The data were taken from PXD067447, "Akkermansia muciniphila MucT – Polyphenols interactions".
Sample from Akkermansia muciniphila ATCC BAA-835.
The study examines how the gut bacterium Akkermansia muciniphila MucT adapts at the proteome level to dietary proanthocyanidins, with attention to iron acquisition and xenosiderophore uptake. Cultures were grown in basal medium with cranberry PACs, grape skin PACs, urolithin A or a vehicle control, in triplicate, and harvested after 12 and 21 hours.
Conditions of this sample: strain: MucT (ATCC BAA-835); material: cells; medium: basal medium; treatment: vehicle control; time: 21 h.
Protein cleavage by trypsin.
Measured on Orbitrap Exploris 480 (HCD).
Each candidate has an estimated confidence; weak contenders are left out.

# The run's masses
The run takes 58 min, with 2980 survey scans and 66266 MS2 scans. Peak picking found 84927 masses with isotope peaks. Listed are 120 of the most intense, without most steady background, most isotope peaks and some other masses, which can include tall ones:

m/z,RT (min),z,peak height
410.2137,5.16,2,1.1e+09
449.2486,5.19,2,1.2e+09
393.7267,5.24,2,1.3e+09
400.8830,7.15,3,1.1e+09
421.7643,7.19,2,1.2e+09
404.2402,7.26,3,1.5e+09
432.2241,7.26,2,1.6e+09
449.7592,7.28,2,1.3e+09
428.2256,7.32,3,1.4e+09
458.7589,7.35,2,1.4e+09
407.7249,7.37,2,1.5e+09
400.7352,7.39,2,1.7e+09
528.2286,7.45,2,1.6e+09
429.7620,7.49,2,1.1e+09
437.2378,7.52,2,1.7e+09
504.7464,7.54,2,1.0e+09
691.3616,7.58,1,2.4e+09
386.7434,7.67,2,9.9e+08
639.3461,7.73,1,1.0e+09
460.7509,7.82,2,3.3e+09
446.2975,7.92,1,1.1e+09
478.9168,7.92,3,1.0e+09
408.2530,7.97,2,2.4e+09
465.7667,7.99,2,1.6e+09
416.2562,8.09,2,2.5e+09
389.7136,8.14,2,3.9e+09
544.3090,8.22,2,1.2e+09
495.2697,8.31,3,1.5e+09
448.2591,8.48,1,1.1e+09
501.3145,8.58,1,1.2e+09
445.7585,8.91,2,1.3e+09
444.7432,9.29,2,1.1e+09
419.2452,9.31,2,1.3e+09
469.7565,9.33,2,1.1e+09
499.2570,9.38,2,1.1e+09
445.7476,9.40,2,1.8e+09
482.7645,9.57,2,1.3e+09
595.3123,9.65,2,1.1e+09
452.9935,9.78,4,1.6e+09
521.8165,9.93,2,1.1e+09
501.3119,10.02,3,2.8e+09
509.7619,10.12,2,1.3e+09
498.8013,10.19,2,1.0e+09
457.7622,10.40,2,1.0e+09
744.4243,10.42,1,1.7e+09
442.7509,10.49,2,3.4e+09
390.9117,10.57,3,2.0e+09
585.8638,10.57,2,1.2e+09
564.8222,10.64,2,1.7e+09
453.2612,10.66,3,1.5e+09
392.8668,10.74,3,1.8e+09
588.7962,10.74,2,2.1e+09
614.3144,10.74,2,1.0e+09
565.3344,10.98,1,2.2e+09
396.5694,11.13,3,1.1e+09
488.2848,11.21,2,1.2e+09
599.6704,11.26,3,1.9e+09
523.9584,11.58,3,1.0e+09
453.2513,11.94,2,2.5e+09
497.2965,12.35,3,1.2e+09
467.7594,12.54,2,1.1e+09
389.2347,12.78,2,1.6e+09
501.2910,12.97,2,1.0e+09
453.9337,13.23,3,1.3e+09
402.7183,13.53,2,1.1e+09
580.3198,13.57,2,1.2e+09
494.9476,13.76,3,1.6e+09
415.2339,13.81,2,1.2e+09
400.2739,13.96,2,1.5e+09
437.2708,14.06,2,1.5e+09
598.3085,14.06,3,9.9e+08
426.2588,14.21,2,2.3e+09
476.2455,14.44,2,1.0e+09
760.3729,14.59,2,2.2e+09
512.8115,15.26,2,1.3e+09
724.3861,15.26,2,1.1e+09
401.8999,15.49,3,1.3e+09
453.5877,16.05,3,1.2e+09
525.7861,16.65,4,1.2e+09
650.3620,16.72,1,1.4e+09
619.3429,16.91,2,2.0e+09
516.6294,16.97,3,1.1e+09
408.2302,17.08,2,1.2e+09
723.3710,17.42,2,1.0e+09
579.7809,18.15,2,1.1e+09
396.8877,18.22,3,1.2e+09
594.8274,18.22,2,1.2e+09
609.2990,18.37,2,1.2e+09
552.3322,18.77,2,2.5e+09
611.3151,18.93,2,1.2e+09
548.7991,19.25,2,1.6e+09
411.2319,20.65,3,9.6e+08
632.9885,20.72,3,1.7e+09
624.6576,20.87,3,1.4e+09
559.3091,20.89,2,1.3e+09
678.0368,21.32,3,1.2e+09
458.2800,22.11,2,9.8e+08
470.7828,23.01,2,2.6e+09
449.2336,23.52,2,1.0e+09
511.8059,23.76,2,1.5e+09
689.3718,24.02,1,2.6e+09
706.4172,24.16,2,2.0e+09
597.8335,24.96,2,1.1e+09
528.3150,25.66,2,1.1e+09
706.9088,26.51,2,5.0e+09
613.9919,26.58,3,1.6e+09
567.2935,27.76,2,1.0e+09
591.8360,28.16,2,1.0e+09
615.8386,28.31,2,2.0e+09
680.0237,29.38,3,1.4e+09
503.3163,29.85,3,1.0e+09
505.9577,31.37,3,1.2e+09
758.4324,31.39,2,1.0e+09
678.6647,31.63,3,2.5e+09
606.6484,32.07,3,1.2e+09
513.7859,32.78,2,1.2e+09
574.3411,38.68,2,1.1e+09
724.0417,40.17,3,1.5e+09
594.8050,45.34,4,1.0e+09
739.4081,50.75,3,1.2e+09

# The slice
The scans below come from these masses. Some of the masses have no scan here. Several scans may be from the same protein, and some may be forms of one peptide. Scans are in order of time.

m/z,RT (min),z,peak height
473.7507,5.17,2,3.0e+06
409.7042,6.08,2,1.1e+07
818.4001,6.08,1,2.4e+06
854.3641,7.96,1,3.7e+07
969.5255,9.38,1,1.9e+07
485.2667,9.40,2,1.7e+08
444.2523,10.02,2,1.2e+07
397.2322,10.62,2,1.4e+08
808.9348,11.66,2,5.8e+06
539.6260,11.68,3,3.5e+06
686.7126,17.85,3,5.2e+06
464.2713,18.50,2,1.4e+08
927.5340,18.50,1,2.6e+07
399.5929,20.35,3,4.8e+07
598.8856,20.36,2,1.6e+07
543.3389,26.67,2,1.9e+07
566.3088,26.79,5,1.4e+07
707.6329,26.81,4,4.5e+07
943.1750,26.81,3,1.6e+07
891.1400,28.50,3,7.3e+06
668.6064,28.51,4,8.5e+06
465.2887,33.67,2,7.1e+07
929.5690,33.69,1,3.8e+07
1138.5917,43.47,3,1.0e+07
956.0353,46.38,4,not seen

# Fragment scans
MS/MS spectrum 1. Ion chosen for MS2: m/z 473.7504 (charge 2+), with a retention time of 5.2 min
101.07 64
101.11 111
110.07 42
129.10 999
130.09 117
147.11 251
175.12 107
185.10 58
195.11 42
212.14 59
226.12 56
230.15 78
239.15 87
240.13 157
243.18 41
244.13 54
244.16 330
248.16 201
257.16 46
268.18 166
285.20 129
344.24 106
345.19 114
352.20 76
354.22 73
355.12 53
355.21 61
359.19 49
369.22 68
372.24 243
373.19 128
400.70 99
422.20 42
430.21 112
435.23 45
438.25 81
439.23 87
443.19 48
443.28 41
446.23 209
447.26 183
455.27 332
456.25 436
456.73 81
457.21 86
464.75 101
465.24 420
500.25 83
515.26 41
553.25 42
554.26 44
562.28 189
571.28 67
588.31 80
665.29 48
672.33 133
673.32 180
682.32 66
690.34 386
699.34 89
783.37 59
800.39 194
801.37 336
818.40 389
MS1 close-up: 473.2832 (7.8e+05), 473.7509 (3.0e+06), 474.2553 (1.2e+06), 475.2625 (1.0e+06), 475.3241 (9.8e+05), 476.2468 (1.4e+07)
Peptide: KQQDAQTK
P(correct): 99%
Source protein: Thioredoxin domain-containing protein (Amuc_1484, B2UL33)
Annotation: 101.07 imm(Q) | 101.11 a(1)+ | 129.10 y(1)-H2O+ | 130.09 y(1)-NH3+ | 147.11 y(1)+ | 230.15 y(2)-H2O+ | 239.15 b(2)-H2O+ | 240.13 b(2)-NH3+ | 248.16 y(2)+ | 257.16 b(2)+ | 359.19 y(3)-NH3+ | 400.70 b(7)++ | 443.19 internal-QQDA | 447.26 y(4)+ | 464.75 p-H2O++ | 465.24 p-NH3++ | 500.25 b(4)+ | 562.28 y(5)+ | 571.28 b(5)+ | 672.33 y(6)-H2O+ | 673.32 y(6)-NH3+ | 682.32 b(6)-NH3+ | 690.34 y(6)+ | 699.34 b(6)+ | 783.37 b(7)-NH3+ | 800.39 b(7)+ | 801.37 y(7)-NH3+ | 818.40 y(7)+

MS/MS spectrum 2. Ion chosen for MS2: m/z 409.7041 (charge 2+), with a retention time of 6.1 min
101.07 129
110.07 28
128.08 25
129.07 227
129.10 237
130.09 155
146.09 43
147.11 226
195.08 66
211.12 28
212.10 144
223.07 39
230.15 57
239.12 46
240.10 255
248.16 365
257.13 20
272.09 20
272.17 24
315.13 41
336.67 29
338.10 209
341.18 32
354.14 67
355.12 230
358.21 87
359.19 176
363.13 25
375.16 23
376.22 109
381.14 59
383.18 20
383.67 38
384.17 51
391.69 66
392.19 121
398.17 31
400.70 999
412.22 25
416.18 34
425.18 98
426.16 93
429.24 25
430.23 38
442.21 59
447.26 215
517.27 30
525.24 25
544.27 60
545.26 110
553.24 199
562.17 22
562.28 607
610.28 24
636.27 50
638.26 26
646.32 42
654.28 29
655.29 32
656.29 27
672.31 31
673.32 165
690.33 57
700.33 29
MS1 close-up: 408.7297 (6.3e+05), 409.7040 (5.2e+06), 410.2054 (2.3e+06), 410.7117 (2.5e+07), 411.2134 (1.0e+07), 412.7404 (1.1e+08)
Compared with scan 1, the neutral mass is about 128.09 Da lighter. Shared peaks include that scan's y(1)+, y(2)+, y(4)+, y(5)+ and y(6)+.
Peptide: QQDAQTK
P(correct): 99%
Source protein: Thioredoxin domain-containing protein (Amuc_1484, B2UL33)
Annotation: 101.07 a(1)+ | 129.10 y(1)-H2O+ | 130.09 y(1)-NH3+ | 147.11 y(1)+ | 230.15 y(2)-H2O+ | 239.12 b(2)-H2O+ | 240.10 b(2)-NH3+ | 248.16 y(2)+ | 257.13 b(2)+ | 315.13 internal-QDA | 336.67 y(6)-H2O++ | 354.14 b(3)-H2O+ | 355.12 b(3)-NH3+ | 358.21 y(3)-H2O+ | 359.19 y(3)-NH3+ | 376.22 y(3)+ | 400.70 p-H2O++ | 416.18 internal-DAQT | 425.18 b(4)-H2O+ | 426.16 b(4)-NH3+ | 429.24 y(4)-H2O+ | 430.23 y(4)-NH3+ | 447.26 y(4)+ | 544.27 y(5)-H2O+ | 553.24 b(5)-H2O+ | 562.28 y(5)+ | 654.28 b(6)-H2O+ | 673.32 y(6)-NH3+ | 690.33 y(6)+

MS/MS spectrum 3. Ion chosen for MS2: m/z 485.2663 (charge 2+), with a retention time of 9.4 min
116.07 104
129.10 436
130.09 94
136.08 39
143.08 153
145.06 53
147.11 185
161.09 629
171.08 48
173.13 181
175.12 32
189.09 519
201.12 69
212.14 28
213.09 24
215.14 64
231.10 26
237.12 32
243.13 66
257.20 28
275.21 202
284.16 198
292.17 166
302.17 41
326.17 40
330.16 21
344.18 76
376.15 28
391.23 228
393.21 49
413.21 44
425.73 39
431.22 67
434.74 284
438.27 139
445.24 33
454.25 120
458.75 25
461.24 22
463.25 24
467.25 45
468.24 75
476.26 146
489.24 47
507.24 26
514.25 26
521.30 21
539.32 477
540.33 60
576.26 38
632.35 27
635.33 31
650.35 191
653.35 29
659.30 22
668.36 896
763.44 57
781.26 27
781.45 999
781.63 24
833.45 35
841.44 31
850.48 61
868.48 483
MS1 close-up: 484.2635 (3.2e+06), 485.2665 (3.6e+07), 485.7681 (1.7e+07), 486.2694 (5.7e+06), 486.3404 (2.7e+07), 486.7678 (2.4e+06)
Peptide: TSLETYKK
P(correct): 99%
Source protein: Thioredoxin domain-containing protein (Amuc_1484, B2UL33)
Annotation: 129.10 y(1)-H2O+ | 130.09 y(1)-NH3+ | 136.08 imm(Y) | 147.11 y(1)+ | 161.09 a(2)+ | 171.08 b(2)-H2O+ | 173.13 internal-SL-CO | 189.09 b(2)+ | 201.12 internal-SL | 213.09 internal-ET-H2O | 215.14 internal-LE-CO | 231.10 internal-ET | 243.13 internal-LE | 257.20 y(2)-H2O+ | 275.21 y(2)+ | 284.16 b(3)-H2O+ | 292.17 internal-YK | 302.17 b(3)+ | 326.17 y(5)-NH3++ | 344.18 internal-LET | 391.23 y(6)++ | 393.21 internal-TYK | 413.21 b(4)-H2O+ | 425.73 y(7)-H2O++ | 431.22 b(4)+ | 434.74 y(7)++ | 438.27 y(3)+ | 476.26 p-H2O++ | 507.24 internal-LETY | 514.25 b(5)-H2O+ | 521.30 y(4)-H2O+ | 539.32 y(4)+ | 650.35 y(5)-H2O+ | 668.36 y(5)+ | 763.44 y(6)-H2O+ | 781.45 y(6)+ | 868.48 y(7)+

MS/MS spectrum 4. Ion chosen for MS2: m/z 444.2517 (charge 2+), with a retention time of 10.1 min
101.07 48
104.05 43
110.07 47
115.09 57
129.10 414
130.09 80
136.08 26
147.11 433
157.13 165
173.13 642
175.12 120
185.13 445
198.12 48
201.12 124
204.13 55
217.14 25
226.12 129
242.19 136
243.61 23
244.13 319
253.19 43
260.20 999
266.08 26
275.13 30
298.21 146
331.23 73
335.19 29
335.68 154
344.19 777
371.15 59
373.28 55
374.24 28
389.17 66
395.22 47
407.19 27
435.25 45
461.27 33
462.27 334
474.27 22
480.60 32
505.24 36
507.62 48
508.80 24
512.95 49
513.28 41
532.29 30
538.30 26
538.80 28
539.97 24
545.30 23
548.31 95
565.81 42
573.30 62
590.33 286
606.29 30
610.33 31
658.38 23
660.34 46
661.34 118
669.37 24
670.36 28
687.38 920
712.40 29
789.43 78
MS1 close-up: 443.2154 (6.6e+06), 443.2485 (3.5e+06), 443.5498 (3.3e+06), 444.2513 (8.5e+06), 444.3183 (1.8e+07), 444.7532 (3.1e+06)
Peptide: TVPQSSIR
P(correct): 99%
Source protein: Thioredoxin domain-containing protein (Amuc_1484, B2UL33)
Annotation: 101.07 imm(Q) | 173.13 a(2)+ | 175.12 y(1)+ | 198.12 internal-PQ-CO | 201.12 b(2)+ | 226.12 internal-PQ | 335.19 y(6)-H2O++ | 335.68 y(6)-NH3++ | 344.19 y(6)++ | 435.25 p-H2O++ | 462.27 y(4)+ | 573.30 y(5)-NH3+ | 590.33 y(5)+ | 669.37 y(6)-H2O+ | 670.36 y(6)-NH3+ | 687.38 y(6)+

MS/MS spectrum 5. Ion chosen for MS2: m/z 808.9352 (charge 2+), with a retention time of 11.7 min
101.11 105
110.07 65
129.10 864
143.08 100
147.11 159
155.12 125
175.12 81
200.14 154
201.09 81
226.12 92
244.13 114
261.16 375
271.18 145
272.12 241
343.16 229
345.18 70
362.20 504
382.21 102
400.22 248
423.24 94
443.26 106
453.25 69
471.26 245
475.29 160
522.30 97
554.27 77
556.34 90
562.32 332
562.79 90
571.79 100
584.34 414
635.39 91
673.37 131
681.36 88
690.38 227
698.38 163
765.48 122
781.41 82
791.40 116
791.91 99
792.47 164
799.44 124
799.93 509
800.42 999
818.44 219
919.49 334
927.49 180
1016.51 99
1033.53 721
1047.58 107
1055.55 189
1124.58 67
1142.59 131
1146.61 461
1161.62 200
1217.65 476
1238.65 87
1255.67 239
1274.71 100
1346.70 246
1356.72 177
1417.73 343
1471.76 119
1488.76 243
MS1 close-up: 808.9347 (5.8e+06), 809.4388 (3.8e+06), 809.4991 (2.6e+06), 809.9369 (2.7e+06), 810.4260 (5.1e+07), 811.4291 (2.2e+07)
Peptide: KAAEALNTQQSLTNK
P(correct): 99%
Source protein: Thioredoxin domain-containing protein (Amuc_1484, B2UL33)
Annotation: 101.11 a(1)+ | 129.10 y(1)-H2O+ | 143.08 internal-AA | 147.11 y(1)+ | 200.14 b(2)+ | 201.09 internal-AE | 244.13 y(2)-NH3+ | 261.16 y(2)+ | 271.18 b(3)+ | 272.12 internal-AAE | 343.16 internal-AAEA | 345.18 y(3)-NH3+ | 362.20 y(3)+ | 382.21 b(4)-H2O+ | 400.22 b(4)+ | 443.26 a(5)+ | 453.25 b(5)-H2O+ | 471.26 b(5)+ | 475.29 y(4)+ | 556.34 a(6)+ | 562.32 y(5)+ | 562.79 b(11)-H2O++ | 571.79 b(11)++ | 584.34 b(6)+ | 681.36 b(7)-NH3+ | 690.38 y(6)+ | 698.38 b(7)+ | 781.41 b(8)-H2O+ | 799.44 b(8)+ | 799.93 p-H2O++ | 800.42 p-NH3++ | 818.44 y(7)+ | 919.49 y(8)+ | 927.49 b(9)+ | 1016.51 y(9)-NH3+ | 1033.53 y(9)+ | 1055.55 b(10)+ | 1124.58 b(11)-H2O+ | 1142.59 b(11)+ | 1146.61 y(10)+ | 1217.65 y(11)+ | 1238.65 b(12)-NH3+ | 1255.67 b(12)+ | 1346.70 y(12)+ | 1356.72 b(13)+ | 1417.73 y(13)+ | 1488.76 y(14)+

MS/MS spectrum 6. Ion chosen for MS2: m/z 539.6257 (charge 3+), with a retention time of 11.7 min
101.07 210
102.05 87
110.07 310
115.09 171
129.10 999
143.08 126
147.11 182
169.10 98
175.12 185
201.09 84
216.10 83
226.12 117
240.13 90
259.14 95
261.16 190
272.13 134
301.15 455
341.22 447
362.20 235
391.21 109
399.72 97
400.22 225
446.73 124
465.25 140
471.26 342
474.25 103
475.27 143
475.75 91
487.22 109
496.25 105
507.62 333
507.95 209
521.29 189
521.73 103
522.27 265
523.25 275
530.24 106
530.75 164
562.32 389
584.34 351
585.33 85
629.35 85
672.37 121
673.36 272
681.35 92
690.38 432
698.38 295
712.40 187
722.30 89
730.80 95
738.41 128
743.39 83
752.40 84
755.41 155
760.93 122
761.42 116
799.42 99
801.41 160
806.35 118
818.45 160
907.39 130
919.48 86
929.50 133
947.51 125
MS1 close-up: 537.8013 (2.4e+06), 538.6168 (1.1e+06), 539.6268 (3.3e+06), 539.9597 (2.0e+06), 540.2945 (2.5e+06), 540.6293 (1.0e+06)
Same neutral mass as scan 5, at another charge and at about the same time. Shared peaks include scan 5's b(8)+, y(1)+, y(2)+, y(3)+, y(5)+, y(6)+, y(7)+ and y(8)+.
Peptide: KAAEALNTQQSLTNK
P(correct): 99%
Source protein: Thioredoxin domain-containing protein (Amuc_1484, B2UL33)
Annotation: 101.07 imm(Q) | 102.05 imm(E) | 129.10 y(1)-H2O+ | 147.11 y(1)+ | 261.16 y(2)+ | 272.13 internal-AAE | 362.20 y(3)+ | 391.21 b(8)-H2O++ | 400.22 b(4)+ | 471.26 b(5)+ | 562.32 y(5)+ | 584.34 b(6)+ | 672.37 y(6)-H2O+ | 681.35 b(7)-NH3+ | 690.38 y(6)+ | 698.38 b(7)+ | 799.42 b(8)+ | 801.41 y(7)-NH3+ | 818.45 y(7)+ | 919.48 y(8)+

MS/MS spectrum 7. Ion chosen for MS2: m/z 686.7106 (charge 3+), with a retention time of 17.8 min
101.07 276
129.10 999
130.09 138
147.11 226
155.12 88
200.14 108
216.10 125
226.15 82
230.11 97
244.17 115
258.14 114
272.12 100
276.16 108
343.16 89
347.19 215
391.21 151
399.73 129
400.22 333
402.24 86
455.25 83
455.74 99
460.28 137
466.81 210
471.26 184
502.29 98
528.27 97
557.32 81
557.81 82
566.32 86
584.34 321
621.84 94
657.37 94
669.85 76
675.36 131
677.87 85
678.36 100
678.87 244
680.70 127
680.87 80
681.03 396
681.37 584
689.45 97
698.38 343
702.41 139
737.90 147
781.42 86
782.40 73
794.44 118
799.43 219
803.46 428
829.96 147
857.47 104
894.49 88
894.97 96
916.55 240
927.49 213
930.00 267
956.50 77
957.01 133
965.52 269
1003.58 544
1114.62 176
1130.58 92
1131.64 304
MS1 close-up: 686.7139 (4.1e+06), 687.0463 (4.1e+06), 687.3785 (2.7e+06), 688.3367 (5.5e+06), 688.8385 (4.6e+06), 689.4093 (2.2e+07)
Compared with scan 5, this peptide measures about 441.25 Da heavier. Recurring here: that scan's b(2)+, b(4)+, b(5)+, b(6)+, b(7)+, b(8)+, b(9)+ and y(1)+. Moved by the same mass: that scan's y(2)+ to 702.41 (y(6)+ here), y(3)+ to 803.46 (y(7)+ here), y(4)+ to 916.55 (y(8)+ here), y(5)+ to 1003.58 (y(9)+ here), y(6)+ to 1131.64 (y(10)+ here).
Peptide: KAAEALNTQQSLTNKLAEK
P(correct): 99%
Source protein: Thioredoxin domain-containing protein (Amuc_1484, B2UL33)
Annotation: 101.07 imm(Q) | 129.10 y(1)-H2O+ | 130.09 y(1)-NH3+ | 147.11 y(1)+ | 200.14 b(2)+ | 216.10 internal-NT | 230.11 internal-TQ | 258.14 y(2)-H2O+ | 272.12 internal-AAE | 276.16 y(2)+ | 343.16 internal-AAEA | 347.19 y(3)+ | 391.21 b(8)-H2O++ | 400.22 b(4)+ | 402.24 y(7)++ | 455.25 b(9)-H2O++ | 455.74 b(9)-NH3++ | 460.28 y(4)+ | 471.26 b(5)+ | 502.29 y(9)++ | 528.27 b(10)++ | 557.32 y(10)-H2O++ | 557.81 y(10)-NH3++ | 566.32 y(10)++ | 584.34 b(6)+ | 621.84 y(11)-NH3++ | 669.85 b(13)-H2O++ | 678.87 b(13)++ | 680.87 y(12)++ | 681.03 p-NH3+++ | 681.37 p-NH3+++ 13C | 698.38 b(7)+ | 702.41 y(6)+ | 737.90 y(13)++ | 781.42 b(8)-H2O+ | 782.40 b(8)-NH3+ | 794.44 y(14)++ | 799.43 b(8)+ | 803.46 y(7)+ | 829.96 y(15)++ | 894.49 y(16)++ | 916.55 y(8)+ | 927.49 b(9)+ | 930.00 y(17)++ | 956.50 b(18)++ | 957.01 y(18)-NH3++ | 965.52 y(18)++ | 1003.58 y(9)+ | 1114.62 y(10)-NH3+ | 1131.64 y(10)+

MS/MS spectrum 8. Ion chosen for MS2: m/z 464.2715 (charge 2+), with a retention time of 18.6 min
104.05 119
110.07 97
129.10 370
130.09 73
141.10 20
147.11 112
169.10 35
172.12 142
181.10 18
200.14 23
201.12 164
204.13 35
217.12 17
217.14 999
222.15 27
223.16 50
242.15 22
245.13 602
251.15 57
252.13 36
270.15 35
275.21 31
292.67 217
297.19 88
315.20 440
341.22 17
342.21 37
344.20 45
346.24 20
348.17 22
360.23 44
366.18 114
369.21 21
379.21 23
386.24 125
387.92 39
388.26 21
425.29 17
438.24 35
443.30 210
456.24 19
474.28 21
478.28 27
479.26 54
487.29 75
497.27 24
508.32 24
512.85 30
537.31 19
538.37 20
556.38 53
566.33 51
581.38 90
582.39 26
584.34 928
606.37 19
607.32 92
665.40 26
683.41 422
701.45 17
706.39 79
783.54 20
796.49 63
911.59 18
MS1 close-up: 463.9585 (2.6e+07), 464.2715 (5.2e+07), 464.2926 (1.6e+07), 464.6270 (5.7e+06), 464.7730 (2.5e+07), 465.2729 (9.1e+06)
Peptide: MIVPTAPAK
P(correct): 99%
Source protein: Thioredoxin domain-containing protein (Amuc_1484, B2UL33)
Annotation: 104.05 imm(M) | 129.10 y(1)-H2O+ | 130.09 y(1)-NH3+ | 141.10 internal-AP-CO | 147.11 y(1)+ | 169.10 internal-AP | 200.14 y(2)-H2O+ | 201.12 y(2)-NH3+ | 217.14 a(2)+ | 245.13 b(2)+ | 252.13 internal-PTA-H2O | 270.15 internal-PTA | 292.67 y(6)++ | 297.19 y(3)-H2O+ | 315.20 y(3)+ | 342.21 y(7)++ | 344.20 b(3)+ | 369.21 y(4)-NH3+ | 386.24 y(4)+ | 438.24 internal-PTAPA | 487.29 y(5)+ | 566.33 y(6)-H2O+ | 584.34 y(6)+ | 665.40 y(7)-H2O+ | 683.41 y(7)+ | 796.49 y(8)+
Looks chimeric with: DIHIQVKLPAKK, charge 3, m/z 463.96; its peaks: 275.21 y(2)+ | 346.24 y(3)+ | 366.18 b(3)+ | 443.30 y(4)+ | 479.26 b(4)+ | 556.38 y(5)+ | 607.32 b(5)+ | 706.39 b(6)+ | 783.54 y(7)+

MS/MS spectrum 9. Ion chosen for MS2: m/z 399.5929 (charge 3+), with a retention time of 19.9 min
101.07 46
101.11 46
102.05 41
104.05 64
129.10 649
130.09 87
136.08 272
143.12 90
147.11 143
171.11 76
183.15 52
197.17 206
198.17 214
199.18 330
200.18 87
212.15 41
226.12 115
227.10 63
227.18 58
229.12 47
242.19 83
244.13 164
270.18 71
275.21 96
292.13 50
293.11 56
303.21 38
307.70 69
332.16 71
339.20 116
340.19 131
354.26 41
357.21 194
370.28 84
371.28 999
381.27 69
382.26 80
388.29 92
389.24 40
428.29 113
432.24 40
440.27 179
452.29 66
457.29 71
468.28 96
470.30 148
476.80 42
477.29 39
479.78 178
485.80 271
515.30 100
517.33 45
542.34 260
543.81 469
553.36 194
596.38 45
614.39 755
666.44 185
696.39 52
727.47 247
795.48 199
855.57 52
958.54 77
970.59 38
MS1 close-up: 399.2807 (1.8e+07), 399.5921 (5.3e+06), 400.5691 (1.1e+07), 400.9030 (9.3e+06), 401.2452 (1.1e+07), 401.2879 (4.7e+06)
Peptide: LLDKLPEIKK
P(correct): 99%
Source protein: Thioredoxin domain-containing protein (Amuc_1484, B2UL33)
Annotation: 101.11 imm(K) | 102.05 imm(E) | 129.10 y(1)-H2O+ | 130.09 y(1)-NH3+ | 147.11 y(1)+ | 199.18 a(2)+ | 227.18 b(2)+ | 275.21 y(2)+ | 307.70 y(5)++ | 340.19 internal-LPE | 357.21 internal-LDK | 370.28 y(3)-H2O+ | 388.29 y(3)+ | 428.29 y(7)++ | 452.29 b(4)-H2O+ | 468.28 internal-KLPE | 470.30 b(4)+ | 476.80 y(8)-H2O++ | 477.29 y(8)-NH3++ | 485.80 y(8)++ | 517.33 y(4)+ | 542.34 y(9)++ | 596.38 y(5)-H2O+ | 614.39 y(5)+ | 727.47 y(6)+ | 855.57 y(7)+ | 970.59 y(8)+
Looks chimeric with: LGAYELLHRK, charge 3, m/z 400.57; its peaks: 171.11 b(2)+ | 303.21 y(2)+ | 440.27 y(3)+ | 553.36 y(4)+ | 666.44 y(5)+ | 795.48 y(6)+ | 958.54 y(7)+

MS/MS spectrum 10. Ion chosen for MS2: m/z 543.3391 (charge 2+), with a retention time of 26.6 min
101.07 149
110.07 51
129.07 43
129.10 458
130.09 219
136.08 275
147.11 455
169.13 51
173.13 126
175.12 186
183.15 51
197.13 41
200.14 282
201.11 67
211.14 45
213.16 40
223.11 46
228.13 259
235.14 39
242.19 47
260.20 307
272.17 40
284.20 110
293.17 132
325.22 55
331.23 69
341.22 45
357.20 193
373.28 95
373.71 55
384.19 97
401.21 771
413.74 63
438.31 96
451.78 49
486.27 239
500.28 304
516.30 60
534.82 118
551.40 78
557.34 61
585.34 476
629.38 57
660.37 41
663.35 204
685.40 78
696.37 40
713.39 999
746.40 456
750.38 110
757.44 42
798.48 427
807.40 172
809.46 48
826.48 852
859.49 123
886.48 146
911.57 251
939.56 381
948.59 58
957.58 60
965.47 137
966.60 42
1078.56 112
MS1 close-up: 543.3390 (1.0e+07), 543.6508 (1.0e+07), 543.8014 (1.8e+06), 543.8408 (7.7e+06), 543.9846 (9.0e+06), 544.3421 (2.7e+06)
Peptide: RDTLVQLLK
P(correct): 99%
Source protein: Thioredoxin domain-containing protein (Amuc_1484, B2UL33)
Annotation: 101.07 imm(Q) | 129.10 y(1)-H2O+ | 130.09 y(1)-NH3+ | 147.11 y(1)+ | 200.14 internal-VQ-CO | 213.16 internal-LV | 228.13 internal-VQ | 242.19 y(2)-H2O+ | 260.20 y(2)+ | 293.17 b(5)++ | 341.22 internal-LVQ | 357.20 b(6)++ | 373.28 y(3)+ | 413.74 b(7)++ | 486.27 b(4)+ | 534.82 p-NH3++ | 557.34 a(5)+ | 585.34 b(5)+ | 685.40 a(6)+ | 696.37 b(6)-NH3+ | 713.39 b(6)+ | 798.48 a(7)+ | 809.46 b(7)-NH3+ | 826.48 b(7)+ | 911.57 a(8)+ | 939.56 b(8)+
Looks chimeric with: LPVKIIGTGSYVPER, charge 3, m/z 543.65; its peaks: 175.12 y(1)+ | 211.14 b(2)+ | 401.21 y(3)+ | 438.31 b(4)+ | 500.28 y(4)+ | 551.40 b(5)+ | 663.35 y(5)+ | 750.38 y(6)+ | 807.40 y(7)+ | 965.47 y(9)+ | 966.60 b(10)+ | 1078.56 y(10)+

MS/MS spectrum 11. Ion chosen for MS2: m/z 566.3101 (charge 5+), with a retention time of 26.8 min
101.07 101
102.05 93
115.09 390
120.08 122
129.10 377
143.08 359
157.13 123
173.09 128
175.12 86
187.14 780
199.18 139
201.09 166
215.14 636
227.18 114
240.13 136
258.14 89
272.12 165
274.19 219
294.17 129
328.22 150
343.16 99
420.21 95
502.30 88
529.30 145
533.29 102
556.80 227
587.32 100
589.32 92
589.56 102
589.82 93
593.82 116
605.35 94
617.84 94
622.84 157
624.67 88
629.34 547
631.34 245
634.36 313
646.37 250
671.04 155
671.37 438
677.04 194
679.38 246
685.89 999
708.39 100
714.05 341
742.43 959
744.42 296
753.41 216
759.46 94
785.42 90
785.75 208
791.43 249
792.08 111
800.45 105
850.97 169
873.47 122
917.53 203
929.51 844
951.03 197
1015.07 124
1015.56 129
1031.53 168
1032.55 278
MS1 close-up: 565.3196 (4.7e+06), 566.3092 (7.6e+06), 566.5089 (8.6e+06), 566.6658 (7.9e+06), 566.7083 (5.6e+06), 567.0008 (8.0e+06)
Peptide: AAEALNTQQSLTNKLAEKLTDQQRR
P(correct): 99%
Source protein: Thioredoxin domain-containing protein (Amuc_1484, B2UL33)
Annotation: 101.07 imm(Q) | 102.05 imm(E) | 115.09 a(2)+ | 143.08 b(2)+ | 175.12 y(1)+ | 272.12 b(3)+ | 294.17 y(4)++ | 343.16 b(4)+ | 587.32 y(9)++ | 605.35 y(15)+++ | 622.84 y(10)++ | 634.36 y(16)+++ | 677.04 y(17)+++ | 679.38 y(11)++ | 753.41 y(19)+++ | 791.43 y(20)+++ | 800.45 y(13)++ | 850.97 y(14)++ | 951.03 y(16)++ | 1015.07 y(17)++
Looks chimeric with: VGTELEIDVR, charge 2, m/z 565.81; its peaks: 258.14 b(3)+ | 274.19 y(2)+ | 631.34 y(5)+ | 744.42 y(6)+ | 873.47 y(7)+ | 1031.53 y(9)+

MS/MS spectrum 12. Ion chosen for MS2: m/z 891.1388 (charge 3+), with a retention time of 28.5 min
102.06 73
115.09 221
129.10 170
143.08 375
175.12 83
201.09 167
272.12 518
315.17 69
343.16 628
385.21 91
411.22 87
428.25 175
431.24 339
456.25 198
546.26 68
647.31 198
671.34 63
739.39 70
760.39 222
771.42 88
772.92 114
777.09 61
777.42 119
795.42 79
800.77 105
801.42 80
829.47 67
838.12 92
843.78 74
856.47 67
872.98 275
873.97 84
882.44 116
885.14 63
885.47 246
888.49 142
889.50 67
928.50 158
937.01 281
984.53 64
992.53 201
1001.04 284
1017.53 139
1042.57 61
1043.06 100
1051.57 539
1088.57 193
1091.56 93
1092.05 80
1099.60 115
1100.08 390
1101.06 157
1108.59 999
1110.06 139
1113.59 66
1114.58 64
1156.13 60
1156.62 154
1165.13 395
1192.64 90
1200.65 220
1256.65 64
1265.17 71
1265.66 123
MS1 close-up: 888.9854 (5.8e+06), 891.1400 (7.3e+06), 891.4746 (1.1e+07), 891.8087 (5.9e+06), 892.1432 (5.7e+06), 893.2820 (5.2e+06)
Compared with scan 11, the neutral mass is about 156.12 Da lighter. Recurring here: scan 11's b(2)+, b(3)+, b(4)+ and y(1)+. Moved by the same mass, divided by the ion's charge: that scan's y(14)++ to 772.92 (y(13)++ here), y(16)++ to 872.98 (y(15)++ here), y(17)++ to 937.01 (y(16)++ here).
Peptide: AAEALNTQQSLTNKLAEKLTDQQR
P(correct): 99%
Source protein: Thioredoxin domain-containing protein (Amuc_1484, B2UL33)
Annotation: 102.06 imm(E) | 115.09 a(2)+ | 143.08 b(2)+ | 175.12 y(1)+ | 201.09 internal-AE | 272.12 b(3)+ | 315.17 a(4)+ | 343.16 b(4)+ | 385.21 internal-AEAL | 428.25 a(5)+ | 431.24 y(3)+ | 456.25 b(5)+ | 546.26 y(4)+ | 647.31 y(5)+ | 671.34 b(7)+ | 760.39 y(6)+ | 772.92 y(13)++ | 800.77 y(21)+++ | 829.47 y(14)++ | 843.78 y(22)+++ | 872.98 y(15)++ | 885.14 p-H2O+++ | 885.47 p-NH3+++ | 888.49 y(7)+ | 928.50 y(16)-NH3++ | 937.01 y(16)++ | 992.53 y(17)-NH3++ | 1001.04 y(17)++ | 1017.53 y(8)+ | 1043.06 y(18)-NH3++ | 1051.57 y(18)++ | 1088.57 y(9)+ | 1100.08 y(19)-NH3++ | 1108.59 y(19)++ | 1156.13 y(20)-H2O++ | 1156.62 y(20)-NH3++ | 1165.13 y(20)++ | 1200.65 y(21)++ | 1256.65 y(22)-NH3++ | 1265.17 y(22)++ | 1265.66 y(22)++ 13C

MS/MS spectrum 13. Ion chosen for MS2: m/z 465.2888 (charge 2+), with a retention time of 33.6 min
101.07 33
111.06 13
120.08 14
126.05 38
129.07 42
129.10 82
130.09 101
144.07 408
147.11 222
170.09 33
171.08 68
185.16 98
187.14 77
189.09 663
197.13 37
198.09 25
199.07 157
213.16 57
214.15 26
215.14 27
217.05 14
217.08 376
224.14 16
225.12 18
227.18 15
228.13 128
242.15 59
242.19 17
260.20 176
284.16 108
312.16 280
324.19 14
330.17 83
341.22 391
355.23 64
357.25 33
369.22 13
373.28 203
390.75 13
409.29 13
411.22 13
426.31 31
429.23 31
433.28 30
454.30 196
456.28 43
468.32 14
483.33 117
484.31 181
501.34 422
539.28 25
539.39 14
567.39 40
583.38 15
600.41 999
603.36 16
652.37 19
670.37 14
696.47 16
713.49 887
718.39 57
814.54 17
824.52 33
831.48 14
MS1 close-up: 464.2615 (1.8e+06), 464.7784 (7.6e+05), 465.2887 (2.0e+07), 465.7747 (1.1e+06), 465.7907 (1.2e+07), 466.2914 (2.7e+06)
Against scan 10, this peptide measures about 156.10 Da lighter. Shared peaks include that scan's y(1)+, y(2)+ and y(3)+. Moved by the same mass: scan 10's b(4)+ to 330.17 (b(3)+ here), b(5)+ to 429.23 (b(4)+ here), b(7)+ to 670.37 (b(6)+ here).
Peptide: DTLVQLLK
P(correct): 99%
Source protein: Thioredoxin domain-containing protein (Amuc_1484, B2UL33)
Annotation: 101.07 imm(Q) | 129.10 y(1)-H2O+ | 130.09 y(1)-NH3+ | 147.11 y(1)+ | 185.16 internal-LV-CO | 187.14 internal-TL-CO | 189.09 a(2)+ | 197.13 internal-TL-H2O | 199.07 b(2)-H2O+ | 213.16 internal-LV | 214.15 internal-QL-CO | 215.14 internal-TL | 217.08 b(2)+ | 227.18 internal-LL | 228.13 internal-VQ | 242.15 internal-QL | 242.19 y(2)-H2O+ | 260.20 y(2)+ | 312.16 b(3)-H2O+ | 330.17 b(3)+ | 341.22 internal-LVQ | 355.23 internal-QLL | 357.25 y(6)++ | 373.28 y(3)+ | 411.22 b(4)-H2O+ | 429.23 b(4)+ | 454.30 internal-LVQL | 456.28 p-H2O++ | 483.33 y(4)-H2O+ | 484.31 y(4)-NH3+ | 501.34 y(4)+ | 539.28 b(5)-H2O+ | 583.38 y(5)-NH3+ | 600.41 y(5)+ | 652.37 b(6)-H2O+ | 670.37 b(6)+ | 696.47 y(6)-NH3+ | 713.49 y(6)+ | 814.54 y(7)+

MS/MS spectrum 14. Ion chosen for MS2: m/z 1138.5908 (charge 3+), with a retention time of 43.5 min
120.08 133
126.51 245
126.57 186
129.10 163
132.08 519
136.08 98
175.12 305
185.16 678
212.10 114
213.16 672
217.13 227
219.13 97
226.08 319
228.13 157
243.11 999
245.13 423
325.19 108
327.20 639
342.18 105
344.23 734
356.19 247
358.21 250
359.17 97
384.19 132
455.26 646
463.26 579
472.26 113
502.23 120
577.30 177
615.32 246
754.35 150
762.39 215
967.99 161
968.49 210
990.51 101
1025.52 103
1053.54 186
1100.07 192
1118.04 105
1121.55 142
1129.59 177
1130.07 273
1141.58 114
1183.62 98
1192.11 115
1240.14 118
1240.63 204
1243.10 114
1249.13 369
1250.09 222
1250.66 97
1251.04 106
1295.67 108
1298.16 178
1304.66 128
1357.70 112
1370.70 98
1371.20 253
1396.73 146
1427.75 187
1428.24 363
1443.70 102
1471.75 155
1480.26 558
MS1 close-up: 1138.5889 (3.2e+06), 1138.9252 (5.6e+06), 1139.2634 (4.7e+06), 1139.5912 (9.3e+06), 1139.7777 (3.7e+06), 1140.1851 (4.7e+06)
Peptide: VLNQPATTMIFPGHGPYTNVKNELLTNPFIS
P(correct): 60%
Source protein: MBL fold metallo-hydrolase (CXT95_09465, A0AAX0WM05), if the peptide is right
Annotation: 120.08 imm(F) | 136.08 imm(Y) | 185.16 a(2)+ | 213.16 b(2)+ | 219.13 y(2)+ | 327.20 b(3)+ | 356.19 internal-LNQ | 358.21 internal-IFP | 359.17 internal-NPF | 455.26 b(4)+ | 463.26 y(4)+ | 472.26 internal-NPFI | 502.23 internal-PATTM | 577.30 y(5)+ | 615.32 internal-PATTMI | 1129.59 y(10)-H2O+ | 1480.26 y(27)++

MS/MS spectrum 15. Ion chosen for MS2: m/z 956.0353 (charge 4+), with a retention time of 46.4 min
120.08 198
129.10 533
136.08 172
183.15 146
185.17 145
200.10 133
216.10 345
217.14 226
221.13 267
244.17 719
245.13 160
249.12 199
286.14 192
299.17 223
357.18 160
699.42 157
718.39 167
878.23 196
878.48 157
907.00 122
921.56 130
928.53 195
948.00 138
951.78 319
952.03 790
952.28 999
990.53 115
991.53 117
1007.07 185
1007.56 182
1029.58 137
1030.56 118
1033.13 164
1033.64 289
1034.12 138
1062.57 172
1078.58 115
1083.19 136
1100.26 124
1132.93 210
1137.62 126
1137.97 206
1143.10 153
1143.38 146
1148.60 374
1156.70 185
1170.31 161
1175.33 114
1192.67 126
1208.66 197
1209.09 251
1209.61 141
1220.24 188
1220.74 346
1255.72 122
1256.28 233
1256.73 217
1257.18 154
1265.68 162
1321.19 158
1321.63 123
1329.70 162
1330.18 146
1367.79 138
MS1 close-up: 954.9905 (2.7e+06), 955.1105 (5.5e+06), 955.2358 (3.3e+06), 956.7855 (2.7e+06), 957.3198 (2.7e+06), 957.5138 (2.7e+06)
Peptide: QAVLMQKVYLLMQQNRVNELEQPLKEGVALLPK
P(correct): 60%
Source protein: Thioredoxin domain-containing protein (Amuc_1484, B2UL33), if the peptide is right
Annotation: 129.10 y(1)-H2O+ | 136.08 imm(Y) | 200.10 b(2)+ | 244.17 y(2)+ | 299.17 b(3)+ | 951.78 p-NH3++++ | 952.03 p-NH3++++ 13C | 952.28 p-NH3++++ 13C2
Looks chimeric with: VDAAAGAFVPFKLVLPLKTPIPVNFNK, charge 3, m/z 956.23; its peaks: 286.14 b(3)+ | 357.18 b(4)+ | 718.39 y(6)+ | 928.53 y(8)+ | 1029.58 y(9)+

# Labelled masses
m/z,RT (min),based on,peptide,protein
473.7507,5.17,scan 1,KQQDAQTK,Thioredoxin domain-containing protein (B2UL33)
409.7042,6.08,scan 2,QQDAQTK,Thioredoxin domain-containing protein (B2UL33)
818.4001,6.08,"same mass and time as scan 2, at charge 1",QQDAQTK,Thioredoxin domain-containing protein (B2UL33)
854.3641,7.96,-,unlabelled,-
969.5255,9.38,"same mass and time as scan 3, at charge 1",TSLETYKK,Thioredoxin domain-containing protein (B2UL33)
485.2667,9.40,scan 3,TSLETYKK,Thioredoxin domain-containing protein (B2UL33)
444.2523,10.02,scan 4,TVPQSSIR,Thioredoxin domain-containing protein (B2UL33)
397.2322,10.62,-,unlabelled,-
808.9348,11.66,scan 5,KAAEALNTQQSLTNK,Thioredoxin domain-containing protein (B2UL33)
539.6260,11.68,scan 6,KAAEALNTQQSLTNK,Thioredoxin domain-containing protein (B2UL33)
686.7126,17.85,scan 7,KAAEALNTQQSLTNKLAEK,Thioredoxin domain-containing protein (B2UL33)
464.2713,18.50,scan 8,MIVPTAPAK,Thioredoxin domain-containing protein (B2UL33)
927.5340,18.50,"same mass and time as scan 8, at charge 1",MIVPTAPAK,Thioredoxin domain-containing protein (B2UL33)
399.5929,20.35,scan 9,LLDKLPEIKK,Thioredoxin domain-containing protein (B2UL33)
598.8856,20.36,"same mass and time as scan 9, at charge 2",LLDKLPEIKK,Thioredoxin domain-containing protein (B2UL33)
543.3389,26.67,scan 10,RDTLVQLLK,Thioredoxin domain-containing protein (B2UL33)
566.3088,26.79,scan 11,AAEALNTQQSLTNKLAEKLTDQQRR,Thioredoxin domain-containing protein (B2UL33)
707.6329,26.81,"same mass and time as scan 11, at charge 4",AAEALNTQQSLTNKLAEKLTDQQRR,Thioredoxin domain-containing protein (B2UL33)
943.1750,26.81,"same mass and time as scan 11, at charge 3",AAEALNTQQSLTNKLAEKLTDQQRR,Thioredoxin domain-containing protein (B2UL33)
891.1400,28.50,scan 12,AAEALNTQQSLTNKLAEKLTDQQR,Thioredoxin domain-containing protein (B2UL33)
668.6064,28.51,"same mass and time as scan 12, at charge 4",AAEALNTQQSLTNKLAEKLTDQQR,Thioredoxin domain-containing protein (B2UL33)
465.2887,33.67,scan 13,DTLVQLLK,Thioredoxin domain-containing protein (B2UL33)
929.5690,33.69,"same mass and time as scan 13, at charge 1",DTLVQLLK,Thioredoxin domain-containing protein (B2UL33)
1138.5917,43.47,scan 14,VLNQPATTMIFPGHGPYTNVKNELLTNPFIS (uncertain),"MBL fold metallo-hydrolase (A0AAX0WM05), if the peptide is right"
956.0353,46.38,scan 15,QAVLMQKVYLLMQQNRVNELEQPLKEGVALLPK (uncertain),"Thioredoxin domain-containing protein (B2UL33), if the peptide is right"

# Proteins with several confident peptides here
- Scans 1, 2, 3, 4, 5, 6, 7, 8, 9, 10, 11, 12 and 13: 12 peptides of Thioredoxin domain-containing protein (Amuc_1484, B2UL33). These scans cover residues 86-101, 139-180, 299-308 and 331-339 of its 339 residues. Scan 15 may belong here too.